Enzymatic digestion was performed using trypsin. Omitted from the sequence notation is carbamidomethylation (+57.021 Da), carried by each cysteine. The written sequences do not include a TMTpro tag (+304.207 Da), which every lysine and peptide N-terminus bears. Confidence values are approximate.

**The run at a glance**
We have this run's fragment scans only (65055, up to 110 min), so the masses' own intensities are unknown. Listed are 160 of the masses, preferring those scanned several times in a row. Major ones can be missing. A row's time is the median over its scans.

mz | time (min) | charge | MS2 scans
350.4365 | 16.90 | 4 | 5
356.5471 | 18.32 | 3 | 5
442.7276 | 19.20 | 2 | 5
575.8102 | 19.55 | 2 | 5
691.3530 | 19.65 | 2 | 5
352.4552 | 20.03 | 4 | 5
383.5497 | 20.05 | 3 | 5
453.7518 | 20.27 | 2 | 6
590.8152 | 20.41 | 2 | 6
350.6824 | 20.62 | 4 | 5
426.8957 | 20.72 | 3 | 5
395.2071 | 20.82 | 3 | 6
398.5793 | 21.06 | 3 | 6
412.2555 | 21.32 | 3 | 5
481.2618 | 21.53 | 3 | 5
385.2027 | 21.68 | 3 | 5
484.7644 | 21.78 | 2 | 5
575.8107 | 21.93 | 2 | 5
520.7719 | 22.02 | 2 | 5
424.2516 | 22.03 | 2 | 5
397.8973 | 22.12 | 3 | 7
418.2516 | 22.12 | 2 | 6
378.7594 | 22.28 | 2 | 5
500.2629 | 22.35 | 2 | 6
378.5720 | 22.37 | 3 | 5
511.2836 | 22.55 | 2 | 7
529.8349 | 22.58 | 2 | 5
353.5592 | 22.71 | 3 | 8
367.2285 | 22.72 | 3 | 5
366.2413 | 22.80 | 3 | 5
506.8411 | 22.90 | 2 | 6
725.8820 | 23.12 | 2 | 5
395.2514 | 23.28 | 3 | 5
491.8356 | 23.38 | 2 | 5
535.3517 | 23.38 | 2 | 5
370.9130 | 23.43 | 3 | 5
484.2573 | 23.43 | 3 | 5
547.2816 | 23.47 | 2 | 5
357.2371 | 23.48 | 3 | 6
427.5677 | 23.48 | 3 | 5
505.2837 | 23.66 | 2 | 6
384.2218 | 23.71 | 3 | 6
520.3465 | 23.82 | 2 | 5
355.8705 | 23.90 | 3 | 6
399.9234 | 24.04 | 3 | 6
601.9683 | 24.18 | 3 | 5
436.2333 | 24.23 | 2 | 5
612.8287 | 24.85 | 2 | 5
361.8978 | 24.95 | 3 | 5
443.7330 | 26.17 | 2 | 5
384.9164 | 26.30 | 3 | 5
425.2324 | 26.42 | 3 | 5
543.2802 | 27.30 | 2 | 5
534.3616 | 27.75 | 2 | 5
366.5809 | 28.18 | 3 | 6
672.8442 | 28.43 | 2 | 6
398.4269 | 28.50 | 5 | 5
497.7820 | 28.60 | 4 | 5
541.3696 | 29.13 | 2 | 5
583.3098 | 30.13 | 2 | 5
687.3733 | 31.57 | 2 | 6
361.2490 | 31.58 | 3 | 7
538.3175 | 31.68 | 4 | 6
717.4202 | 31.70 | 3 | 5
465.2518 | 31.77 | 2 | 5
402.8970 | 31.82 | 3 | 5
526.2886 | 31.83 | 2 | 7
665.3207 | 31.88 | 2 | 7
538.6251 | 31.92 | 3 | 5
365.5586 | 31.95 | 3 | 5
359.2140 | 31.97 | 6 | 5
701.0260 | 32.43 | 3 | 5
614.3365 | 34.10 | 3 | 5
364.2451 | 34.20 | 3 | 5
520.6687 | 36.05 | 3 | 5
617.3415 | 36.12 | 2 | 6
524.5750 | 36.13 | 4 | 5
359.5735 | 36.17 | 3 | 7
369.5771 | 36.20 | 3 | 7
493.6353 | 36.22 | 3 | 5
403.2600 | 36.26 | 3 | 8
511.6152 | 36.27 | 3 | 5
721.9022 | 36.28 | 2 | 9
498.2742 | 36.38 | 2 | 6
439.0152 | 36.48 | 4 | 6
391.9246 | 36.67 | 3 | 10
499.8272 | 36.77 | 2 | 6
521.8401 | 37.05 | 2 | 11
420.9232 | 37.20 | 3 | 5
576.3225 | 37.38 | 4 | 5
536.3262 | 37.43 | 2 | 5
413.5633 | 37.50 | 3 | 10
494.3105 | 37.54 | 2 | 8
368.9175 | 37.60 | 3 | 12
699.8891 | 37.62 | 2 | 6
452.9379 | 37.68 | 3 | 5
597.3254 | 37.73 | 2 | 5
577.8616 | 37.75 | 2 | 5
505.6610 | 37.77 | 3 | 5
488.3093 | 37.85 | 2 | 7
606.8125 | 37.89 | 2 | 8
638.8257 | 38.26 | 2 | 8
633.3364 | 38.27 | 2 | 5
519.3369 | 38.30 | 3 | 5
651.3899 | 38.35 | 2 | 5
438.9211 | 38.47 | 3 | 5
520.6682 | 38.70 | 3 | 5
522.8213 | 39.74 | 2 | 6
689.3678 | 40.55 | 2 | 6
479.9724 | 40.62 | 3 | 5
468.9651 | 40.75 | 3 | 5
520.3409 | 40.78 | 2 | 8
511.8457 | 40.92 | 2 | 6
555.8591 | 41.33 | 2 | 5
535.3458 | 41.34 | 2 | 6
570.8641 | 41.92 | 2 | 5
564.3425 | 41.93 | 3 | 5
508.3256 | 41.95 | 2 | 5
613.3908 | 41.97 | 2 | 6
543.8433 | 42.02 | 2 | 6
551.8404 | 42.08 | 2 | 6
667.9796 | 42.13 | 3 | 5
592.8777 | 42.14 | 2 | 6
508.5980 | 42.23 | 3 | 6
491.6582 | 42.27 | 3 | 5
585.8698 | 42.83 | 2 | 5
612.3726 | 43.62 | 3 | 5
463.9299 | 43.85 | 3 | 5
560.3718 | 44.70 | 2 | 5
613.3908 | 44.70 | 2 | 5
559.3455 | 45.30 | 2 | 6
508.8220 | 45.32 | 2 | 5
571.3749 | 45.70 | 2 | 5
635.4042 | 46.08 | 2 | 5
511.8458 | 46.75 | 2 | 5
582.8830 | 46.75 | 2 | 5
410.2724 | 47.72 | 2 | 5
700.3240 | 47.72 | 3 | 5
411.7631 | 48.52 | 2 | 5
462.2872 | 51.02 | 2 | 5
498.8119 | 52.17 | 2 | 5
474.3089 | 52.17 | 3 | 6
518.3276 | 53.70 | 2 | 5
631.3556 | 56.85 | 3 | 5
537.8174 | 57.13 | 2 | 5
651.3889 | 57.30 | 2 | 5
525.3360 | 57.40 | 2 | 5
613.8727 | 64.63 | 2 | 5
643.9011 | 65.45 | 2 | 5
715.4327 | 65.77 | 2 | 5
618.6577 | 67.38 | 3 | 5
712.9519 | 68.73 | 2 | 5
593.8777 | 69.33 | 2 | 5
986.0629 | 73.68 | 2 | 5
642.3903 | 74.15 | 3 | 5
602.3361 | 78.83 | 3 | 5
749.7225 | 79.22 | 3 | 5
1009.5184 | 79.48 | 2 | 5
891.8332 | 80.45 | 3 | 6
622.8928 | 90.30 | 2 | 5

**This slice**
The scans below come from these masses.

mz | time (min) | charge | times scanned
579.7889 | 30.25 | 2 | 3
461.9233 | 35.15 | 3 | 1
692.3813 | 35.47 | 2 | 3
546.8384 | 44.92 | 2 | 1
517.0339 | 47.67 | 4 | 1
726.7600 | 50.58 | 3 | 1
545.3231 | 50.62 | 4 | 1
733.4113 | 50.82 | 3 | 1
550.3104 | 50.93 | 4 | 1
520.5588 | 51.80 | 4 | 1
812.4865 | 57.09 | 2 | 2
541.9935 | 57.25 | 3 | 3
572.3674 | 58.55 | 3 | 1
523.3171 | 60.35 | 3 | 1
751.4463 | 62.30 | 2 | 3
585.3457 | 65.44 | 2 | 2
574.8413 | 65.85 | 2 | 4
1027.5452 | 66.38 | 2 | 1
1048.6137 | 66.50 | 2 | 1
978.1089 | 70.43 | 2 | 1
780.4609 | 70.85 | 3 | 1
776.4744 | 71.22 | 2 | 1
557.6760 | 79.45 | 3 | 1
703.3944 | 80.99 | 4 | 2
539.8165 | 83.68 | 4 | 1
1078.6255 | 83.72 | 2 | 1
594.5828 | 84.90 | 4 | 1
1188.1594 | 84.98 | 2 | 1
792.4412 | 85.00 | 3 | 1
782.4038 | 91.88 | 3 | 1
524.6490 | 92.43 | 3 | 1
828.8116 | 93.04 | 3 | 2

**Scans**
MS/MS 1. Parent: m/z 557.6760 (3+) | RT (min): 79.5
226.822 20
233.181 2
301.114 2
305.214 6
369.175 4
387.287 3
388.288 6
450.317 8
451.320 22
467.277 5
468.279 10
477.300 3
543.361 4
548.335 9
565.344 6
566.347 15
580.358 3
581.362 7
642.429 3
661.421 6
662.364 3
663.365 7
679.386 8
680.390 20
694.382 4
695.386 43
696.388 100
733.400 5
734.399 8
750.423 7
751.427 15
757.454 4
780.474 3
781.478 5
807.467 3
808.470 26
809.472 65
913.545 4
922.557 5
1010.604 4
Peak labels: 543.36 -> y_5; 642.43 -> y_6; 757.45 -> y_7; 913.55 -> y_9; 1010.60 -> y_10; 477.30 -> b_2; 548.34 -> b_3; 661.42 -> b_4; 305.21 -> whole tag
Proposed peptides:
1) ATALPGVDVVIVGR (confidence 90%)

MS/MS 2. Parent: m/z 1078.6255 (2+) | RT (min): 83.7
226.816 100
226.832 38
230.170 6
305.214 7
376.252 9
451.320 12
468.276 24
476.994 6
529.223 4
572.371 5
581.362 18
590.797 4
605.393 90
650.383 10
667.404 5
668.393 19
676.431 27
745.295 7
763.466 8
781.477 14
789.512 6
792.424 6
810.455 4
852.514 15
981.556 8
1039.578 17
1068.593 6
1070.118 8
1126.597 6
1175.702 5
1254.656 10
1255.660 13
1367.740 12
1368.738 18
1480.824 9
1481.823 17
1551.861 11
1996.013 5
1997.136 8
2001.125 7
Peak labels: 451.32 -> y_1; 605.39 -> y_3; 676.43 -> y_4; 789.51 -> y_5; 1175.70 -> y_9; 468.28 -> b_1; 581.36 -> b_2; 668.39 -> b_3; 781.48 -> b_4; 852.51 -> b_5; 981.56 -> b_6; 1068.59 -> b_7; 1254.66 -> b_9; 1367.74 -> b_10; 1480.82 -> b_11; 1551.86 -> b_12; 650.38 -> b_3-H2O; 763.47 -> b_4-H2O; 1070.12 -> prec-NH3++; 305.21 -> whole tag; 1255.66 -> b_9 isotope; 1368.74 -> b_10 isotope
Proposed peptides:
1) YLSIAESGELLAPGK (confidence 99%)

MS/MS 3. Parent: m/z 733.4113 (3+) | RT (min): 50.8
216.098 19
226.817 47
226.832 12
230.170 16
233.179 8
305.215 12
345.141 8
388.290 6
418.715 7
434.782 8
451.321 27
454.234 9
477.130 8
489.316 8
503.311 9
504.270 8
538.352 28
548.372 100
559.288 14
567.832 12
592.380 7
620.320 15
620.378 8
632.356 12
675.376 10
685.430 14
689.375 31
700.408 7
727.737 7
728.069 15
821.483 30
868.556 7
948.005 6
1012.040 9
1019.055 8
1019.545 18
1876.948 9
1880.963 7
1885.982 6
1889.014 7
Peak labels: 451.32 -> y_1; 538.35 -> y_2; 821.48 -> y_4; 868.56 -> b_2; 434.78 -> b_2++; 503.31 -> b_3++; 567.83 -> b_4++; 632.36 -> b_5++; 689.38 -> b_6++; 727.74 -> prec-NH3+++; 305.22 -> whole tag; 728.07 -> prec-NH3+++ isotope
Proposed peptides:
1) MKHEENPWSK (confidence 99%)

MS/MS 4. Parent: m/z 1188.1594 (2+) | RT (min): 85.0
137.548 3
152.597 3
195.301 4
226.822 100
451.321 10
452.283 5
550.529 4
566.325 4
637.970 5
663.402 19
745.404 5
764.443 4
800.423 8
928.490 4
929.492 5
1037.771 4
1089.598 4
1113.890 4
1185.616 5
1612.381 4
Peak labels: 451.32 -> y_1; 663.40 -> y_3; 764.44 -> y_4; 452.28 -> b_1; 566.33 -> b_3; 800.42 -> b_5; 928.49 -> b_6; 1185.62 -> b_9
Proposed peptides:
1) FGGYAQSGLLAEITPDK (confidence 99%)

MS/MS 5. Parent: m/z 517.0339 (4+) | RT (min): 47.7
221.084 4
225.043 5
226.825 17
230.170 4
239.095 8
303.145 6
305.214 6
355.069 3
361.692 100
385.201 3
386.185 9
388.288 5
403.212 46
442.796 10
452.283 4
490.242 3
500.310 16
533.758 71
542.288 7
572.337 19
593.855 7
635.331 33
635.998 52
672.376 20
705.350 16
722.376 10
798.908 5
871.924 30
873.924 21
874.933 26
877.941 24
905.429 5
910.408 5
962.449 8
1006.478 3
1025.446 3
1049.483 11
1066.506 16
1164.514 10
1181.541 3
Peak labels: 403.21 -> y_3; 722.38 -> y_5; 361.69 -> y_5++; 490.24 -> y_8++; 1066.51 -> y_9; 533.76 -> y_9++; 1181.54 -> y_10; 452.28 -> b_1; 442.80 -> b_2++; 500.31 -> b_3++; 572.34 -> b_5++; 672.38 -> b_7++; 385.20 -> y_3-H2O; 386.19 -> y_3-NH3; 542.29 -> y_4-NH3; 705.35 -> y_5-NH3; 905.43 -> y_7-NH3; 962.45 -> y_8-NH3; 1049.48 -> y_9-NH3; 1164.51 -> y_10-NH3; 798.91 -> y_11-NH3++; 305.21 -> whole tag
Proposed peptides:
1) FKDSGAEYRPMR (confidence 99%)

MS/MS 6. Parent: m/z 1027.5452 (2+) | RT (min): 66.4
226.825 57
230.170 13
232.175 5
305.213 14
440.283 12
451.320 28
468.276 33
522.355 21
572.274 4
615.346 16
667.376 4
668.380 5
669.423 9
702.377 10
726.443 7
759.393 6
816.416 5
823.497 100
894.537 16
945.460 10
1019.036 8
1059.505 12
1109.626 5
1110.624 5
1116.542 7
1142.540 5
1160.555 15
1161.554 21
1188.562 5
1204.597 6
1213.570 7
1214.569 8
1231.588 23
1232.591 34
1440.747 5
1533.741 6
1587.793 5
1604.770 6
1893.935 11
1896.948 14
Peak labels: 451.32 -> y_1; 522.36 -> y_2; 669.42 -> y_3; 726.44 -> y_4; 823.50 -> y_5; 894.54 -> y_6; 1109.63 -> y_8; 468.28 -> b_1; 615.35 -> b_2; 702.38 -> b_3; 759.39 -> b_4; 816.42 -> b_5; 945.46 -> b_6; 1059.51 -> b_7; 1160.56 -> b_8; 1231.59 -> b_9; 1142.54 -> b_8-H2O; 1213.57 -> b_9-H2O; 1214.57 -> b_9-NH3; 440.28 -> a_1; 1019.04 -> prec-NH3++; 305.21 -> whole tag; 1110.62 -> y_8 isotope; 1161.55 -> b_8 isotope; 1232.59 -> b_9 isotope
Proposed peptides:
1) YFSGGENTAPGFAK (confidence 99%)

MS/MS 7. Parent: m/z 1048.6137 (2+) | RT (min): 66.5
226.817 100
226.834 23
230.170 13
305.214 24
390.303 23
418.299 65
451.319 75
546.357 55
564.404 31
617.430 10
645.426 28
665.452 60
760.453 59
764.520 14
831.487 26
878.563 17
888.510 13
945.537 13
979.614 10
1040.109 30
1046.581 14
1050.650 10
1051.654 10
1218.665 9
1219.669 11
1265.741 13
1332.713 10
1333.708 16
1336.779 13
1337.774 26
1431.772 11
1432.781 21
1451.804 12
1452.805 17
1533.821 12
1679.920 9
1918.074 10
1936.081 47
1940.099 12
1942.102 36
Peak labels: 451.32 -> y_1; 564.40 -> y_2; 665.45 -> y_3; 764.52 -> y_4; 878.56 -> y_5; 979.61 -> y_6; 1050.65 -> y_7; 1265.74 -> y_10; 1336.78 -> y_11; 1451.80 -> y_12; 418.30 -> b_1; 546.36 -> b_2; 645.43 -> b_3; 760.45 -> b_4; 831.49 -> b_5; 888.51 -> b_6; 945.54 -> b_7; 1046.58 -> b_8; 1218.67 -> b_10; 1332.71 -> b_11; 1431.77 -> b_12; 390.30 -> a_1; 617.43 -> a_3; 1040.11 -> prec-NH3++; 305.21 -> whole tag; 1051.65 -> y_7 isotope; 1219.67 -> b_10 isotope; 1333.71 -> b_11 isotope; 1452.81 -> y_12 isotope
Proposed peptides:
1) LQVDAGGTATNVTLK (confidence 99%)

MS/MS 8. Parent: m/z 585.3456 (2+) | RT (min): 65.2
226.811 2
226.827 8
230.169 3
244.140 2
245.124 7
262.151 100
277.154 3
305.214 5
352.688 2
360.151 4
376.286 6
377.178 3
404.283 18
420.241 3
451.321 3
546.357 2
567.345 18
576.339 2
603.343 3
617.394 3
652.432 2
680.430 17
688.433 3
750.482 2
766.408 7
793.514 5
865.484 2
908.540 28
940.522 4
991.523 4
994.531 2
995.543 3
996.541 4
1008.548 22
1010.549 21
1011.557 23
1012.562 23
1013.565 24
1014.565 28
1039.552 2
Peak labels: 262.15 -> y_2; 377.18 -> y_3; 603.34 -> y_5; 766.41 -> y_6; 404.28 -> b_1; 567.35 -> b_2; 680.43 -> b_3; 793.51 -> b_4; 908.54 -> b_5; 244.14 -> y_2-H2O; 245.12 -> y_2-NH3; 360.15 -> y_3-NH3; 376.29 -> a_1; 652.43 -> a_3; 576.34 -> prec-H2O++; 277.15 -> internal-YL; 305.21 -> whole tag
Proposed peptides:
1) VYLLDSR (confidence 98%)

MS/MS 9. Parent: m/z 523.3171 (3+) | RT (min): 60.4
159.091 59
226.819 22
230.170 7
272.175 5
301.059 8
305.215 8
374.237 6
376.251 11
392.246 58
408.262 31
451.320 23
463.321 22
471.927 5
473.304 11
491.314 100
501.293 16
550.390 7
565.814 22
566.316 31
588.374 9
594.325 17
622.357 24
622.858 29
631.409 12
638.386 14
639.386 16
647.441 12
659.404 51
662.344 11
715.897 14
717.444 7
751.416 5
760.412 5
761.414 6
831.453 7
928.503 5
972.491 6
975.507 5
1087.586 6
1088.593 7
Peak labels: 451.32 -> y_1; 550.39 -> y_2; 647.44 -> y_3; 376.25 -> b_1; 594.33 -> b_3; 305.22 -> whole tag
Proposed peptides:
1) AM(ox)AVIDPVK (confidence 90%)

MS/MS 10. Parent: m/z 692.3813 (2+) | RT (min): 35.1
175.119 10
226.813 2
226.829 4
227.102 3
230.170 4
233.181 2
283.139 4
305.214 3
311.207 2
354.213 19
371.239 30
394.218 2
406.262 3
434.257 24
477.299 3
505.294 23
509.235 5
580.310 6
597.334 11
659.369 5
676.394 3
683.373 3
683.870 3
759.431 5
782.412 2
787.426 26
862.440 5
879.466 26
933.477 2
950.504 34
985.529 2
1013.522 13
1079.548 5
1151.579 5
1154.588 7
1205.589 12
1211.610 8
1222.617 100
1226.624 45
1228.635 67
Peak labels: 175.12 -> y_1; 371.24 -> y_3; 597.33 -> y_5; 782.41 -> y_7; 879.47 -> y_8; 950.50 -> y_9; 434.26 -> b_1; 505.29 -> b_2; 659.37 -> b_4; 787.43 -> b_5; 1013.52 -> b_7; 354.21 -> y_3-NH3; 580.31 -> y_5-NH3; 862.44 -> y_8-NH3; 933.48 -> y_9-NH3; 406.26 -> a_1; 477.30 -> a_2; 759.43 -> a_5; 985.53 -> a_7; 683.37 -> prec-H2O++; 683.87 -> prec-NH3++; 227.10 -> internal-PE; 283.14 -> internal-PGQ; 509.24 -> internal-PGQPE; 305.21 -> whole tag
Proposed peptides:
1) EAPGQPEPVR (confidence 99%)

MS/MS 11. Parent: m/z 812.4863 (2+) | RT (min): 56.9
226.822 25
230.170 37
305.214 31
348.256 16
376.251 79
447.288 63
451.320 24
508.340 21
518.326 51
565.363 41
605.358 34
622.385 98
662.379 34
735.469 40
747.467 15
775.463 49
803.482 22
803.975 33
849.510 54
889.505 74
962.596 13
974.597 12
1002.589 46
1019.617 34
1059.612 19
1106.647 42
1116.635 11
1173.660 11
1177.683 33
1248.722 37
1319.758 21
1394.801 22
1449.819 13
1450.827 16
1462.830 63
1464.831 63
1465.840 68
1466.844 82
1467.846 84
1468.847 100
Peak labels: 451.32 -> y_1; 508.34 -> y_2; 565.36 -> y_3; 622.39 -> y_4; 735.47 -> y_5; 849.51 -> y_6; 962.60 -> y_7; 1019.62 -> y_8; 1106.65 -> y_9; 1177.68 -> y_10; 1248.72 -> y_11; 376.25 -> b_1; 447.29 -> b_2; 518.33 -> b_3; 605.36 -> b_4; 662.38 -> b_5; 775.46 -> b_6; 889.51 -> b_7; 1002.59 -> b_8; 1059.61 -> b_9; 1116.64 -> b_10; 1173.66 -> b_11; 348.26 -> a_1; 747.47 -> a_6; 974.60 -> a_8; 803.48 -> prec-H2O++; 803.98 -> prec-NH3++; 305.21 -> whole tag
Proposed peptides:
1) AAASGLNLGGGK (confidence 99%)

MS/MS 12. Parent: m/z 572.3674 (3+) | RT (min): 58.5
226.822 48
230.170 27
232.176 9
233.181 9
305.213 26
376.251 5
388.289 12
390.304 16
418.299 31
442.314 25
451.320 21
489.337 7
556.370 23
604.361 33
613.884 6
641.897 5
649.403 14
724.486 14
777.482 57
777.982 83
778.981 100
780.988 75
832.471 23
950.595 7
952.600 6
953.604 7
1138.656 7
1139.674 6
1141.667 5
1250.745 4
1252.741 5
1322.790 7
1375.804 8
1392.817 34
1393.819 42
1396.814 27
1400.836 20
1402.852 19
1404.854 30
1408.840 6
Peak labels: 451.32 -> y_1; 442.31 -> y_2++; 556.37 -> y_4++; 613.88 -> y_5++; 649.40 -> y_6++; 418.30 -> b_1; 489.34 -> b_2; 604.36 -> b_3; 832.47 -> b_5; 390.30 -> a_1; 305.21 -> whole tag
Proposed peptides:
1) IADLDKK (confidence 99%)

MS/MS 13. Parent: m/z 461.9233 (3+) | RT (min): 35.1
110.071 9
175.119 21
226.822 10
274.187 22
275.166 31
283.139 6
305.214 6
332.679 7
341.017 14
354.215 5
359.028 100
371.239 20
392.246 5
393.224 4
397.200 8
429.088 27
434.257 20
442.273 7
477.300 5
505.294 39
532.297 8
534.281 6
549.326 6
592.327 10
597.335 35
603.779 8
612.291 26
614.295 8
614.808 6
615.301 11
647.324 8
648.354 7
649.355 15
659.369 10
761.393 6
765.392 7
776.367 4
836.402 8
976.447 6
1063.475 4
Same neutral mass as scan 10, at another charge and at about the same time. Shared peaks include scan 10's b_1, b_2, b_4, y_1, y_3 and y_5.
Peak labels: 175.12 -> y_1; 274.19 -> y_2; 371.24 -> y_3; 597.34 -> y_5; 434.26 -> b_1; 505.29 -> b_2; 659.37 -> b_4; 354.22 -> y_3-NH3; 765.39 -> y_7-NH3; 477.30 -> a_2; 283.14 -> internal-PGQ; 305.21 -> whole tag
Proposed peptides:
1) EAPGQPEPVR (confidence 99%)

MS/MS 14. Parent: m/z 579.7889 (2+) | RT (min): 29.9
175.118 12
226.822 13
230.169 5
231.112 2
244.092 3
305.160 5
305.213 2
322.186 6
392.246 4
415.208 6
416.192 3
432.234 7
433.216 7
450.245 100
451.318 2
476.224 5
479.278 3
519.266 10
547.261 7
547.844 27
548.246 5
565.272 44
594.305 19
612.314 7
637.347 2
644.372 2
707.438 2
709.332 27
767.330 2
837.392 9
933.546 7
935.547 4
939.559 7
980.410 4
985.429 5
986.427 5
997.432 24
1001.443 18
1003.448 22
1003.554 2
Peak labels: 175.12 -> y_1; 322.19 -> y_2; 450.25 -> y_3; 565.27 -> y_4; 767.33 -> y_6; 392.25 -> b_1; 479.28 -> b_2; 594.31 -> b_3; 709.33 -> b_4; 837.39 -> b_5; 305.16 -> y_2-NH3; 432.23 -> y_3-H2O; 433.22 -> y_3-NH3; 547.26 -> y_4-H2O; 548.25 -> y_4-NH3; 244.09 -> internal-N(deam)Q; 305.21 -> whole tag
Proposed peptides:
1) SSDN(deam)QFR (confidence 99%)

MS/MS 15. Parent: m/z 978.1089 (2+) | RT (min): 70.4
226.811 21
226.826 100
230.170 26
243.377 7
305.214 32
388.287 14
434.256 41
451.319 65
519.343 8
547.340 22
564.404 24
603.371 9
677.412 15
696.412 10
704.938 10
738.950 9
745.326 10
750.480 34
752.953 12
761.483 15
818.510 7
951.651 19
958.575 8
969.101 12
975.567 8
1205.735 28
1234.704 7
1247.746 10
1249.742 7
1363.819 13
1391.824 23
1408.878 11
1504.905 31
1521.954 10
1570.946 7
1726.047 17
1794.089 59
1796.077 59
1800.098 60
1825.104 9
Peak labels: 451.32 -> y_1; 564.40 -> y_2; 750.48 -> y_3; 1408.88 -> y_6; 704.94 -> y_6++; 1521.95 -> y_7; 761.48 -> y_7++; 434.26 -> b_1; 547.34 -> b_2; 1205.74 -> b_5; 603.37 -> b_5++; 1391.82 -> b_6; 696.41 -> b_6++; 1504.91 -> b_7; 752.95 -> b_7++; 958.58 -> y_5-H2O; 519.34 -> a_2; 951.65 -> a_3; 1363.82 -> a_6; 969.10 -> prec-H2O++; 305.21 -> whole tag
Proposed peptides:
1) EIKPEWLK (confidence 95%)

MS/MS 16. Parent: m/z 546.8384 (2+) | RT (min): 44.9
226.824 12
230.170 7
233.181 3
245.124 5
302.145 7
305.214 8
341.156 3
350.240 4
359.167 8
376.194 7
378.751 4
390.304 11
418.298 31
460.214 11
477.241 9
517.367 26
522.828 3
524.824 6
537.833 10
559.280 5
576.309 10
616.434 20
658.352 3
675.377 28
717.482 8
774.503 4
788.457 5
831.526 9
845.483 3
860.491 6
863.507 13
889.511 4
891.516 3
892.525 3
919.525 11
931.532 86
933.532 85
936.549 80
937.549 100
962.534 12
Peak labels: 376.19 -> y_4; 477.24 -> y_5; 576.31 -> y_6; 675.38 -> y_7; 418.30 -> b_1; 517.37 -> b_2; 616.43 -> b_3; 717.48 -> b_4; 774.50 -> b_5; 831.53 -> b_6; 245.12 -> y_2-NH3; 302.15 -> y_3-NH3; 359.17 -> y_4-NH3; 460.21 -> y_5-NH3; 559.28 -> y_6-NH3; 658.35 -> y_7-NH3; 390.30 -> a_1; 537.83 -> prec-H2O++; 305.21 -> whole tag
Proposed peptides:
1) IVVTGGSR (confidence 99%)

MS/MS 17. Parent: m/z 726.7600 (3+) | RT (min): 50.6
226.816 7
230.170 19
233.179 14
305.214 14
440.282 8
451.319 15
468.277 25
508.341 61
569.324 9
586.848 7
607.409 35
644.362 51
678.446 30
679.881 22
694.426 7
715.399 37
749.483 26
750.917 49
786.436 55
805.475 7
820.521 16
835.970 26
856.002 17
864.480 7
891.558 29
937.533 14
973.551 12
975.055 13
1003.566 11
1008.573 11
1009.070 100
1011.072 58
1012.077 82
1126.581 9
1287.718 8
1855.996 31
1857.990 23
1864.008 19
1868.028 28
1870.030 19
Peak labels: 451.32 -> y_1; 508.34 -> y_2; 607.41 -> y_3; 678.45 -> y_4; 749.48 -> y_5; 820.52 -> y_6; 891.56 -> y_7; 805.48 -> y_11++; 856.00 -> y_12++; 468.28 -> b_1; 569.32 -> b_2; 586.85 -> b_5++; 1287.72 -> b_6; 644.36 -> b_6++; 679.88 -> b_7++; 715.40 -> b_8++; 750.92 -> b_9++; 786.44 -> b_10++; 835.97 -> b_11++; 864.48 -> b_12++; 440.28 -> a_1; 305.21 -> whole tag
Proposed peptides:
1) YTGNKDAAAAVGK (confidence 99%)

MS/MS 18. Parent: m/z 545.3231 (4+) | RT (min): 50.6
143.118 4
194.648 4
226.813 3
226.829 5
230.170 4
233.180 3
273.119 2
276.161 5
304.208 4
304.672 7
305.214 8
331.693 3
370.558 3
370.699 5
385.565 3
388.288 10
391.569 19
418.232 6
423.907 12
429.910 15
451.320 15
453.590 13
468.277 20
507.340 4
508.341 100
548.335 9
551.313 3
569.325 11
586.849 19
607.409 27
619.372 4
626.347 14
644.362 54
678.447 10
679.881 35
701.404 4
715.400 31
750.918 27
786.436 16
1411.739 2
The same neutral mass as scan 17, in a different charge state and at about the same time. Shared peaks include that scan's b_7++, b_8++, b_9++, b_10++, y_1, y_2, y_3 and y_4.
Peak labels: 451.32 -> y_1; 508.34 -> y_2; 607.41 -> y_3; 304.21 -> y_3++; 678.45 -> y_4; 468.28 -> b_1; 569.33 -> b_2; 626.35 -> b_3; 586.85 -> b_5++; 644.36 -> b_6++; 679.88 -> b_7++; 715.40 -> b_8++; 750.92 -> b_9++; 786.44 -> b_10++; 551.31 -> b_2-H2O; 273.12 -> internal-TGN; 548.34 -> internal-KD; 619.37 -> internal-KDA; 305.21 -> whole tag
Proposed peptides:
1) YTGNKDAAAAVGK (confidence 99%)

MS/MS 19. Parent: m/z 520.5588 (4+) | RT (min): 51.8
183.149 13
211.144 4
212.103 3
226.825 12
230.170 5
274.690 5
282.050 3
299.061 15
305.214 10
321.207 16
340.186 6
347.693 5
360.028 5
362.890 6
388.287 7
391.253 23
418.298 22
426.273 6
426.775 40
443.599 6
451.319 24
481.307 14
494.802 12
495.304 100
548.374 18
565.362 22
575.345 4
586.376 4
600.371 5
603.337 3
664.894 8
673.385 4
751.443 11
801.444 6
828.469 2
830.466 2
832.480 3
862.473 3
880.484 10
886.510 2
Peak labels: 451.32 -> y_1; 565.36 -> y_2; 751.44 -> y_3; 880.48 -> y_4; 426.78 -> b_2++; 495.30 -> b_3++; 362.89 -> b_4+++; 600.37 -> b_5++; 664.89 -> b_6++; 443.60 -> b_6+++; 862.47 -> y_4-H2O; 183.15 -> internal-PI-CO; 211.14 -> internal-PI; 340.19 -> internal-PIE; 305.21 -> whole tag
Proposed peptides:
1) KDHPIEWNK (confidence 99%)

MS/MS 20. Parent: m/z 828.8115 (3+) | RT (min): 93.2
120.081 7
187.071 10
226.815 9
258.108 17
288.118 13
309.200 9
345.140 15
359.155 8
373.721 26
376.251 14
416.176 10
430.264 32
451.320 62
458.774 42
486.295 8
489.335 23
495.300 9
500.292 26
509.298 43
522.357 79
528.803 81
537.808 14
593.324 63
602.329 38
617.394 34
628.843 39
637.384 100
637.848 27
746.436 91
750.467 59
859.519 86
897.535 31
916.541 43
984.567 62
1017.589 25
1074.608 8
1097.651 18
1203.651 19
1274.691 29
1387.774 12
Peak labels: 451.32 -> y_1; 522.36 -> y_2; 637.38 -> y_3; 750.47 -> y_4; 897.54 -> y_5; 984.57 -> y_6; 1097.65 -> y_7; 376.25 -> b_1; 489.34 -> b_2; 617.39 -> b_3; 746.44 -> b_4; 859.52 -> b_5; 916.54 -> b_6; 1017.59 -> b_7; 1074.61 -> b_8; 1203.65 -> b_9; 1274.69 -> b_10; 1387.77 -> b_11; 187.07 -> internal-GE; 258.11 -> internal-QE; 288.12 -> internal-TGE; 345.14 -> internal-GTGE; 359.16 -> internal-TGEA; 120.08 -> Imm-F
Proposed peptides:
1) AIQELGTGEALISFLDAK (confidence 99%)

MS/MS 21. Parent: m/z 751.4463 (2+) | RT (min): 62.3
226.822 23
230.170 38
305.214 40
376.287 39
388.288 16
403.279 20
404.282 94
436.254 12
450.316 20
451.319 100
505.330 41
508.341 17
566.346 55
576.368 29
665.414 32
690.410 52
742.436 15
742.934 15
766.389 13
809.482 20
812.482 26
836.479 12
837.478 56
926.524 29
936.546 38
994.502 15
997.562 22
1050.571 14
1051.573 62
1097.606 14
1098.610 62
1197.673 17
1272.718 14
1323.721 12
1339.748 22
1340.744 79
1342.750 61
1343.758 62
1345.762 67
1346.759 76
Peak labels: 451.32 -> y_1; 566.35 -> y_2; 665.41 -> y_3; 812.48 -> y_4; 926.52 -> y_5; 997.56 -> y_6; 1098.61 -> y_7; 404.28 -> b_1; 505.33 -> b_2; 576.37 -> b_3; 690.41 -> b_4; 837.48 -> b_5; 936.55 -> b_6; 1051.57 -> b_7; 376.29 -> a_1; 809.48 -> a_5; 742.44 -> prec-H2O++; 742.93 -> prec-NH3++; 305.21 -> whole tag
Proposed peptides:
1) VTANFVDK (confidence 99%)

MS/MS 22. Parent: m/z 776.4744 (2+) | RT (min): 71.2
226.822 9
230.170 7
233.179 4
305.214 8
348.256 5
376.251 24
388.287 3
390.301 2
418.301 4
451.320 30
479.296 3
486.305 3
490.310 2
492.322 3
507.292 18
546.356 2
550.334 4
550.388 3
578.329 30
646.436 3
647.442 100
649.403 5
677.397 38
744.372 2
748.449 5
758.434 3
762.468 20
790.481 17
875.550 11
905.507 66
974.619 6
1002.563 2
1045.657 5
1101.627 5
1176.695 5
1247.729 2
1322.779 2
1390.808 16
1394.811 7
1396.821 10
Compared with scan 9, this peptide measures about 16.00 Da lighter. Shared peaks include scan 9's b_1, y_1, y_2 and y_3. Shifted by that mass: that scan's b_3 to 578.33.
Peak labels: 451.32 -> y_1; 550.39 -> y_2; 647.44 -> y_3; 762.47 -> y_4; 875.55 -> y_5; 974.62 -> y_6; 1045.66 -> y_7; 1176.70 -> y_8; 376.25 -> b_1; 507.29 -> b_2; 578.33 -> b_3; 677.40 -> b_4; 790.48 -> b_5; 905.51 -> b_6; 1002.56 -> b_7; 1101.63 -> b_8; 348.26 -> a_1; 479.30 -> a_2; 550.33 -> a_3; 649.40 -> a_4; 305.21 -> whole tag
Proposed peptides:
1) AMAVIDPVK (confidence 99%)

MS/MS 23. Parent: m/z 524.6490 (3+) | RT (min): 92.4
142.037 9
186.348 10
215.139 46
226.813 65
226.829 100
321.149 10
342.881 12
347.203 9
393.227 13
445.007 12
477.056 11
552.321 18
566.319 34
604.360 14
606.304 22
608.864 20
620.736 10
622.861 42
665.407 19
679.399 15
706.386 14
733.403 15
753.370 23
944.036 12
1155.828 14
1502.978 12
Peak labels: 215.14 -> y_2; 604.36 -> b_3; 733.40 -> b_4; 566.32 -> b_7++; 622.86 -> b_8++; 679.40 -> b_9++
Proposed peptides:
1) IADEIRELLPV (confidence 99%)

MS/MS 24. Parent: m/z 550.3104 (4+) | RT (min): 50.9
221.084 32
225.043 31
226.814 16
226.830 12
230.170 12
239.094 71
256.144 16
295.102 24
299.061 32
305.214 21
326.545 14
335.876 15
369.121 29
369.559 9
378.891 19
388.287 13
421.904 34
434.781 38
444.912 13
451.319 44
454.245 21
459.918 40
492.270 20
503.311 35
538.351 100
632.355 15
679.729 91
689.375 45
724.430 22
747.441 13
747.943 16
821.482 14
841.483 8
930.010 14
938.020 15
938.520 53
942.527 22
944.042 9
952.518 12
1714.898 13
Same neutral mass as scan 3, in a different charge state and at about the same time. Shared peaks include scan 3's b_2++, b_3++, b_5++, b_6++, y_1, y_2 and y_4.
Peak labels: 451.32 -> y_1; 538.35 -> y_2; 724.43 -> y_3; 821.48 -> y_4; 434.78 -> b_2++; 503.31 -> b_3++; 335.88 -> b_3+++; 378.89 -> b_4+++; 632.36 -> b_5++; 421.90 -> b_5+++; 689.38 -> b_6++; 459.92 -> b_6+++; 492.27 -> b_7+++; 305.21 -> whole tag
Proposed peptides:
1) MKHEENPWSK (confidence 99%)

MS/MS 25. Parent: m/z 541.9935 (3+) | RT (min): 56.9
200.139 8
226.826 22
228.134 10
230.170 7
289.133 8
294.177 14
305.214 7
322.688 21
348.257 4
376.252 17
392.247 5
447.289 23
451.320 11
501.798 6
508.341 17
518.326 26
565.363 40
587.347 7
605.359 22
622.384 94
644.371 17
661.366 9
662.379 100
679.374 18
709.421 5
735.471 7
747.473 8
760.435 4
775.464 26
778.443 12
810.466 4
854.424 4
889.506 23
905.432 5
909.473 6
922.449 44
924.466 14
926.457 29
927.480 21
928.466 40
The same neutral mass as scan 11, at another charge and at about the same time. The peaks in common include scan 11's b_5, b_6, b_7, y_1, y_2, y_3, y_4 and y_5.
Peak labels: 451.32 -> y_1; 508.34 -> y_2; 565.36 -> y_3; 622.38 -> y_4; 735.47 -> y_5; 376.25 -> b_1; 447.29 -> b_2; 518.33 -> b_3; 605.36 -> b_4; 662.38 -> b_5; 775.46 -> b_6; 889.51 -> b_7; 501.80 -> y_8-NH3++; 587.35 -> b_4-H2O; 644.37 -> b_5-H2O; 348.26 -> a_1; 747.47 -> a_6; 200.14 -> internal-LN-CO; 228.13 -> internal-LN; 305.21 -> whole tag
Proposed peptides:
1) AAASGLNLGGGK (confidence 99%)

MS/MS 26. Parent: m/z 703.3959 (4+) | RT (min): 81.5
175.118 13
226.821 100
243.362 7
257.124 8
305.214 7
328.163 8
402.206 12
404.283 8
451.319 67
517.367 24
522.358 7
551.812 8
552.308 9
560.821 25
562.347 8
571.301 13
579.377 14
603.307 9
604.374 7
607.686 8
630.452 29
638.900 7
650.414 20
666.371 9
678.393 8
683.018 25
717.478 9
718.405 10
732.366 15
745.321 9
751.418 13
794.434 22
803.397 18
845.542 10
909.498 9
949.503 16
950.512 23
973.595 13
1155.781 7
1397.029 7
Peak labels: 451.32 -> y_1; 579.38 -> y_2; 650.41 -> y_3; 404.28 -> b_1; 517.37 -> b_2; 630.45 -> b_3; 717.48 -> b_4; 845.54 -> b_5; 973.60 -> b_6; 562.35 -> y_2-NH3; 257.12 -> internal-AGQ; 328.16 -> internal-AAGQ; 305.21 -> whole tag
Proposed peptides:
1) VILSQQM(ox)ASAIIAAGQEEAQK (confidence 90%)

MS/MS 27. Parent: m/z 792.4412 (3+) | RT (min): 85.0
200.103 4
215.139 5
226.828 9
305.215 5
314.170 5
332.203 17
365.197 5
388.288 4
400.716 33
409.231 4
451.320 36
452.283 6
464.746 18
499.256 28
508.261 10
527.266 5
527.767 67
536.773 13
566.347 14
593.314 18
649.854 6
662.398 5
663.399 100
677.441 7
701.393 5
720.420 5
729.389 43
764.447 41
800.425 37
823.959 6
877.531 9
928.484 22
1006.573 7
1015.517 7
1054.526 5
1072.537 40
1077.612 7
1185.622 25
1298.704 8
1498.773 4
Same neutral mass as scan 4, at another charge and at about the same time. The peaks in common include scan 4's b_1, b_5, b_6, b_9, y_1, y_3 and y_4.
Peak labels: 451.32 -> y_1; 566.35 -> y_2; 663.40 -> y_3; 332.20 -> y_3++; 764.45 -> y_4; 877.53 -> y_5; 1006.57 -> y_6; 1077.61 -> y_7; 452.28 -> b_1; 729.39 -> b_4; 800.43 -> b_5; 928.48 -> b_6; 1015.52 -> b_7; 1072.54 -> b_8; 1185.62 -> b_9; 1298.70 -> b_10; 1498.77 -> b_12; 1054.53 -> b_8-H2O; 701.39 -> a_4; 200.10 -> internal-AQ; 215.14 -> internal-IT; 314.17 -> internal-LAE; 305.22 -> whole tag
Proposed peptides:
1) FGGYAQSGLLAEITPDK (confidence 99%)

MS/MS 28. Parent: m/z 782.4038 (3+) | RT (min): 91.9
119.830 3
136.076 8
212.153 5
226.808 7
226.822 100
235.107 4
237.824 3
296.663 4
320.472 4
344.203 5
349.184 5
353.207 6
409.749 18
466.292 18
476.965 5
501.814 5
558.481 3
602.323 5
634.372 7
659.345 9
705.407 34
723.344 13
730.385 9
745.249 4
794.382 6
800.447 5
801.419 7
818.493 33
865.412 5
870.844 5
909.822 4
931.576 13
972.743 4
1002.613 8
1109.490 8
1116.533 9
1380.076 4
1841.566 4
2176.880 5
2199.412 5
Peak labels: 349.18 -> y_3; 723.34 -> y_7; 794.38 -> y_8; 865.41 -> y_9; 1109.49 -> y_11; 634.37 -> b_3; 705.41 -> b_4; 818.49 -> b_5; 931.58 -> b_6; 1002.61 -> b_7; 602.32 -> y_6-CH4SO; 659.35 -> y_7-CH4SO; 730.39 -> y_8-CH4SO; 801.42 -> y_9-CH4SO; 136.08 -> Imm-Y
Proposed peptides:
1) EVTALLAYAEDAAGGLM(ox)SSR (confidence 99%)

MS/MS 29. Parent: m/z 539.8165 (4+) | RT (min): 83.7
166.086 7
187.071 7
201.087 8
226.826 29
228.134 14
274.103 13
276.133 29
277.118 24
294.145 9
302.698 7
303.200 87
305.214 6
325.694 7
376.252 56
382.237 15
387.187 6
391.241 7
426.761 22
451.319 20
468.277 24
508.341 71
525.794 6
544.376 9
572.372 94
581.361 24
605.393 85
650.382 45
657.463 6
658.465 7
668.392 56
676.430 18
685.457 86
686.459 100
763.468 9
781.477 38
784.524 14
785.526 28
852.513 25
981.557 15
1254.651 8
Same neutral mass as scan 2, in a different charge state and at about the same time. Shared peaks include scan 2's b_3, b_4, b_5, b_6, b_9, y_1, y_3 and y_4.
Peak labels: 451.32 -> y_1; 508.34 -> y_2; 605.39 -> y_3; 303.20 -> y_3++; 676.43 -> y_4; 468.28 -> b_1; 581.36 -> b_2; 668.39 -> b_3; 781.48 -> b_4; 852.51 -> b_5; 981.56 -> b_6; 1254.65 -> b_9; 650.38 -> b_3-H2O; 763.47 -> b_4-H2O; 187.07 -> internal-GE; 201.09 -> internal-AE; 274.10 -> internal-ESG; 387.19 -> internal-SGEL; 305.21 -> whole tag
Proposed peptides:
1) YLSIAESGELLAPGK (confidence 99%)

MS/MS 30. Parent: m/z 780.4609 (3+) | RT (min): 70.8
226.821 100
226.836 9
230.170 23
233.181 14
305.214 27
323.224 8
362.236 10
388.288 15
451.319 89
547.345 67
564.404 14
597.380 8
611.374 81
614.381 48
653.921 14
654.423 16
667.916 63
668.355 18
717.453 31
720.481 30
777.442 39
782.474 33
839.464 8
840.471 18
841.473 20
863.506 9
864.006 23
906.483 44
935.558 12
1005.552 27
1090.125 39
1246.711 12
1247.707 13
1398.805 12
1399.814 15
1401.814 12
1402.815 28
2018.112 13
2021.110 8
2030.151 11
Peak labels: 451.32 -> y_1; 614.38 -> y_2; 777.44 -> y_3; 906.48 -> y_4; 1005.55 -> y_5; 1246.71 -> y_7; 362.24 -> b_1; 547.35 -> b_5++; 611.37 -> b_6++; 667.92 -> b_7++; 717.45 -> b_8++; 863.51 -> b_10++; 305.21 -> whole tag; 1247.71 -> y_7 isotope
Proposed peptides:
1) GLKADQIVEYYK (confidence 99%)

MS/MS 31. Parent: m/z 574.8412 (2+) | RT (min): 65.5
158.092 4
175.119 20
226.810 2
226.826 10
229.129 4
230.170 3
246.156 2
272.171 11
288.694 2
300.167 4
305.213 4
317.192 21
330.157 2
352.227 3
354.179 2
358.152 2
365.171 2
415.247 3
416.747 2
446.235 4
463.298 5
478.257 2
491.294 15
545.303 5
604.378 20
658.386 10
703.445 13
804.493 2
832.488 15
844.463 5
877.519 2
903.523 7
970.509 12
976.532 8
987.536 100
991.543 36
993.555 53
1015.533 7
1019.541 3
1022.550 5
Peak labels: 175.12 -> y_1; 246.16 -> y_2; 317.19 -> y_3; 446.24 -> y_4; 545.30 -> y_5; 658.39 -> y_6; 491.29 -> b_1; 604.38 -> b_2; 703.45 -> b_3; 832.49 -> b_4; 903.52 -> b_5; 158.09 -> y_1-NH3; 229.13 -> y_2-NH3; 300.17 -> y_3-NH3; 463.30 -> a_1; 804.49 -> a_4; 305.21 -> whole tag
Proposed peptides:
1) WIVEAAR (confidence 99%)

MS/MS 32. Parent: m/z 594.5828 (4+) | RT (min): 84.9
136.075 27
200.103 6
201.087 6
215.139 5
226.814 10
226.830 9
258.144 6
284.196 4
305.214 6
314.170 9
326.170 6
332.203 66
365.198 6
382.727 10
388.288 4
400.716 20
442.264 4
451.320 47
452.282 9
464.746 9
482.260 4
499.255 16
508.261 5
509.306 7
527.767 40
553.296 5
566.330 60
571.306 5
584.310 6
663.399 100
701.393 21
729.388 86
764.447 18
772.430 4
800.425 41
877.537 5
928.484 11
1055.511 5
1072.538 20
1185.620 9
Same neutral mass as scan 27, in a different charge state and at about the same time. The peaks in common include that scan's b_6, b_8, b_9, y_1, y_3, y_3++, y_4 and y_5.
Peak labels: 451.32 -> y_1; 663.40 -> y_3; 332.20 -> y_3++; 764.45 -> y_4; 382.73 -> y_4++; 877.54 -> y_5; 452.28 -> b_1; 509.31 -> b_2; 566.33 -> b_3; 729.39 -> b_4; 800.43 -> b_5; 928.48 -> b_6; 1072.54 -> b_8; 1185.62 -> b_9; 1055.51 -> b_8-NH3; 701.39 -> a_4; 772.43 -> a_5; 200.10 -> internal-AQ; 201.09 -> internal-AE; 215.14 -> internal-IT; 258.14 -> internal-SGL; 284.20 -> internal-GLL; 314.17 -> internal-LAE; 136.08 -> Imm-Y; 305.21 -> whole tag
Proposed peptides:
1) FGGYAQSGLLAEITPDK (confidence 99%)

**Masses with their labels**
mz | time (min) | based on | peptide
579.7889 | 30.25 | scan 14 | SSDN(deam)QFR
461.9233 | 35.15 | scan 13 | EAPGQPEPVR
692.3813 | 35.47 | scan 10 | EAPGQPEPVR
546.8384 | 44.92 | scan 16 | IVVTGGSR
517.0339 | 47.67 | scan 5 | FKDSGAEYRPMR
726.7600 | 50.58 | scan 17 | YTGNKDAAAAVGK
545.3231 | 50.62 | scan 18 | YTGNKDAAAAVGK
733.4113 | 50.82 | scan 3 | MKHEENPWSK
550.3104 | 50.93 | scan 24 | MKHEENPWSK
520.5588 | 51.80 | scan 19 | KDHPIEWNK
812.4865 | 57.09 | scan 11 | AAASGLNLGGGK
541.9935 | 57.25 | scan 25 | AAASGLNLGGGK
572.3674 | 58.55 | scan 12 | IADLDKK
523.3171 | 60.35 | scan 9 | AM(ox)AVIDPVK
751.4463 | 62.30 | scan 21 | VTANFVDK
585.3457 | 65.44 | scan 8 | VYLLDSR
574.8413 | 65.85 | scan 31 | WIVEAAR
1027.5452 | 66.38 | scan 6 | YFSGGENTAPGFAK
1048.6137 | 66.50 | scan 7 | LQVDAGGTATNVTLK
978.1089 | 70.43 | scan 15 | EIKPEWLK
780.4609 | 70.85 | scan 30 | GLKADQIVEYYK
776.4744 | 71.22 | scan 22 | AMAVIDPVK
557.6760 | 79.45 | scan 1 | ATALPGVDVVIVGR
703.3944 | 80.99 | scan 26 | VILSQQM(ox)ASAIIAAGQEEAQK
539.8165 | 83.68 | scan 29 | YLSIAESGELLAPGK
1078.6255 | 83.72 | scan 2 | YLSIAESGELLAPGK
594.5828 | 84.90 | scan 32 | FGGYAQSGLLAEITPDK
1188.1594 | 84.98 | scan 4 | FGGYAQSGLLAEITPDK
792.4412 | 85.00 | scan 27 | FGGYAQSGLLAEITPDK
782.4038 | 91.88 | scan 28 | EVTALLAYAEDAAGGLM(ox)SSR
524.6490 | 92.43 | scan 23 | IADEIRELLPV
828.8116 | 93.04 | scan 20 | AIQELGTGEALISFLDAK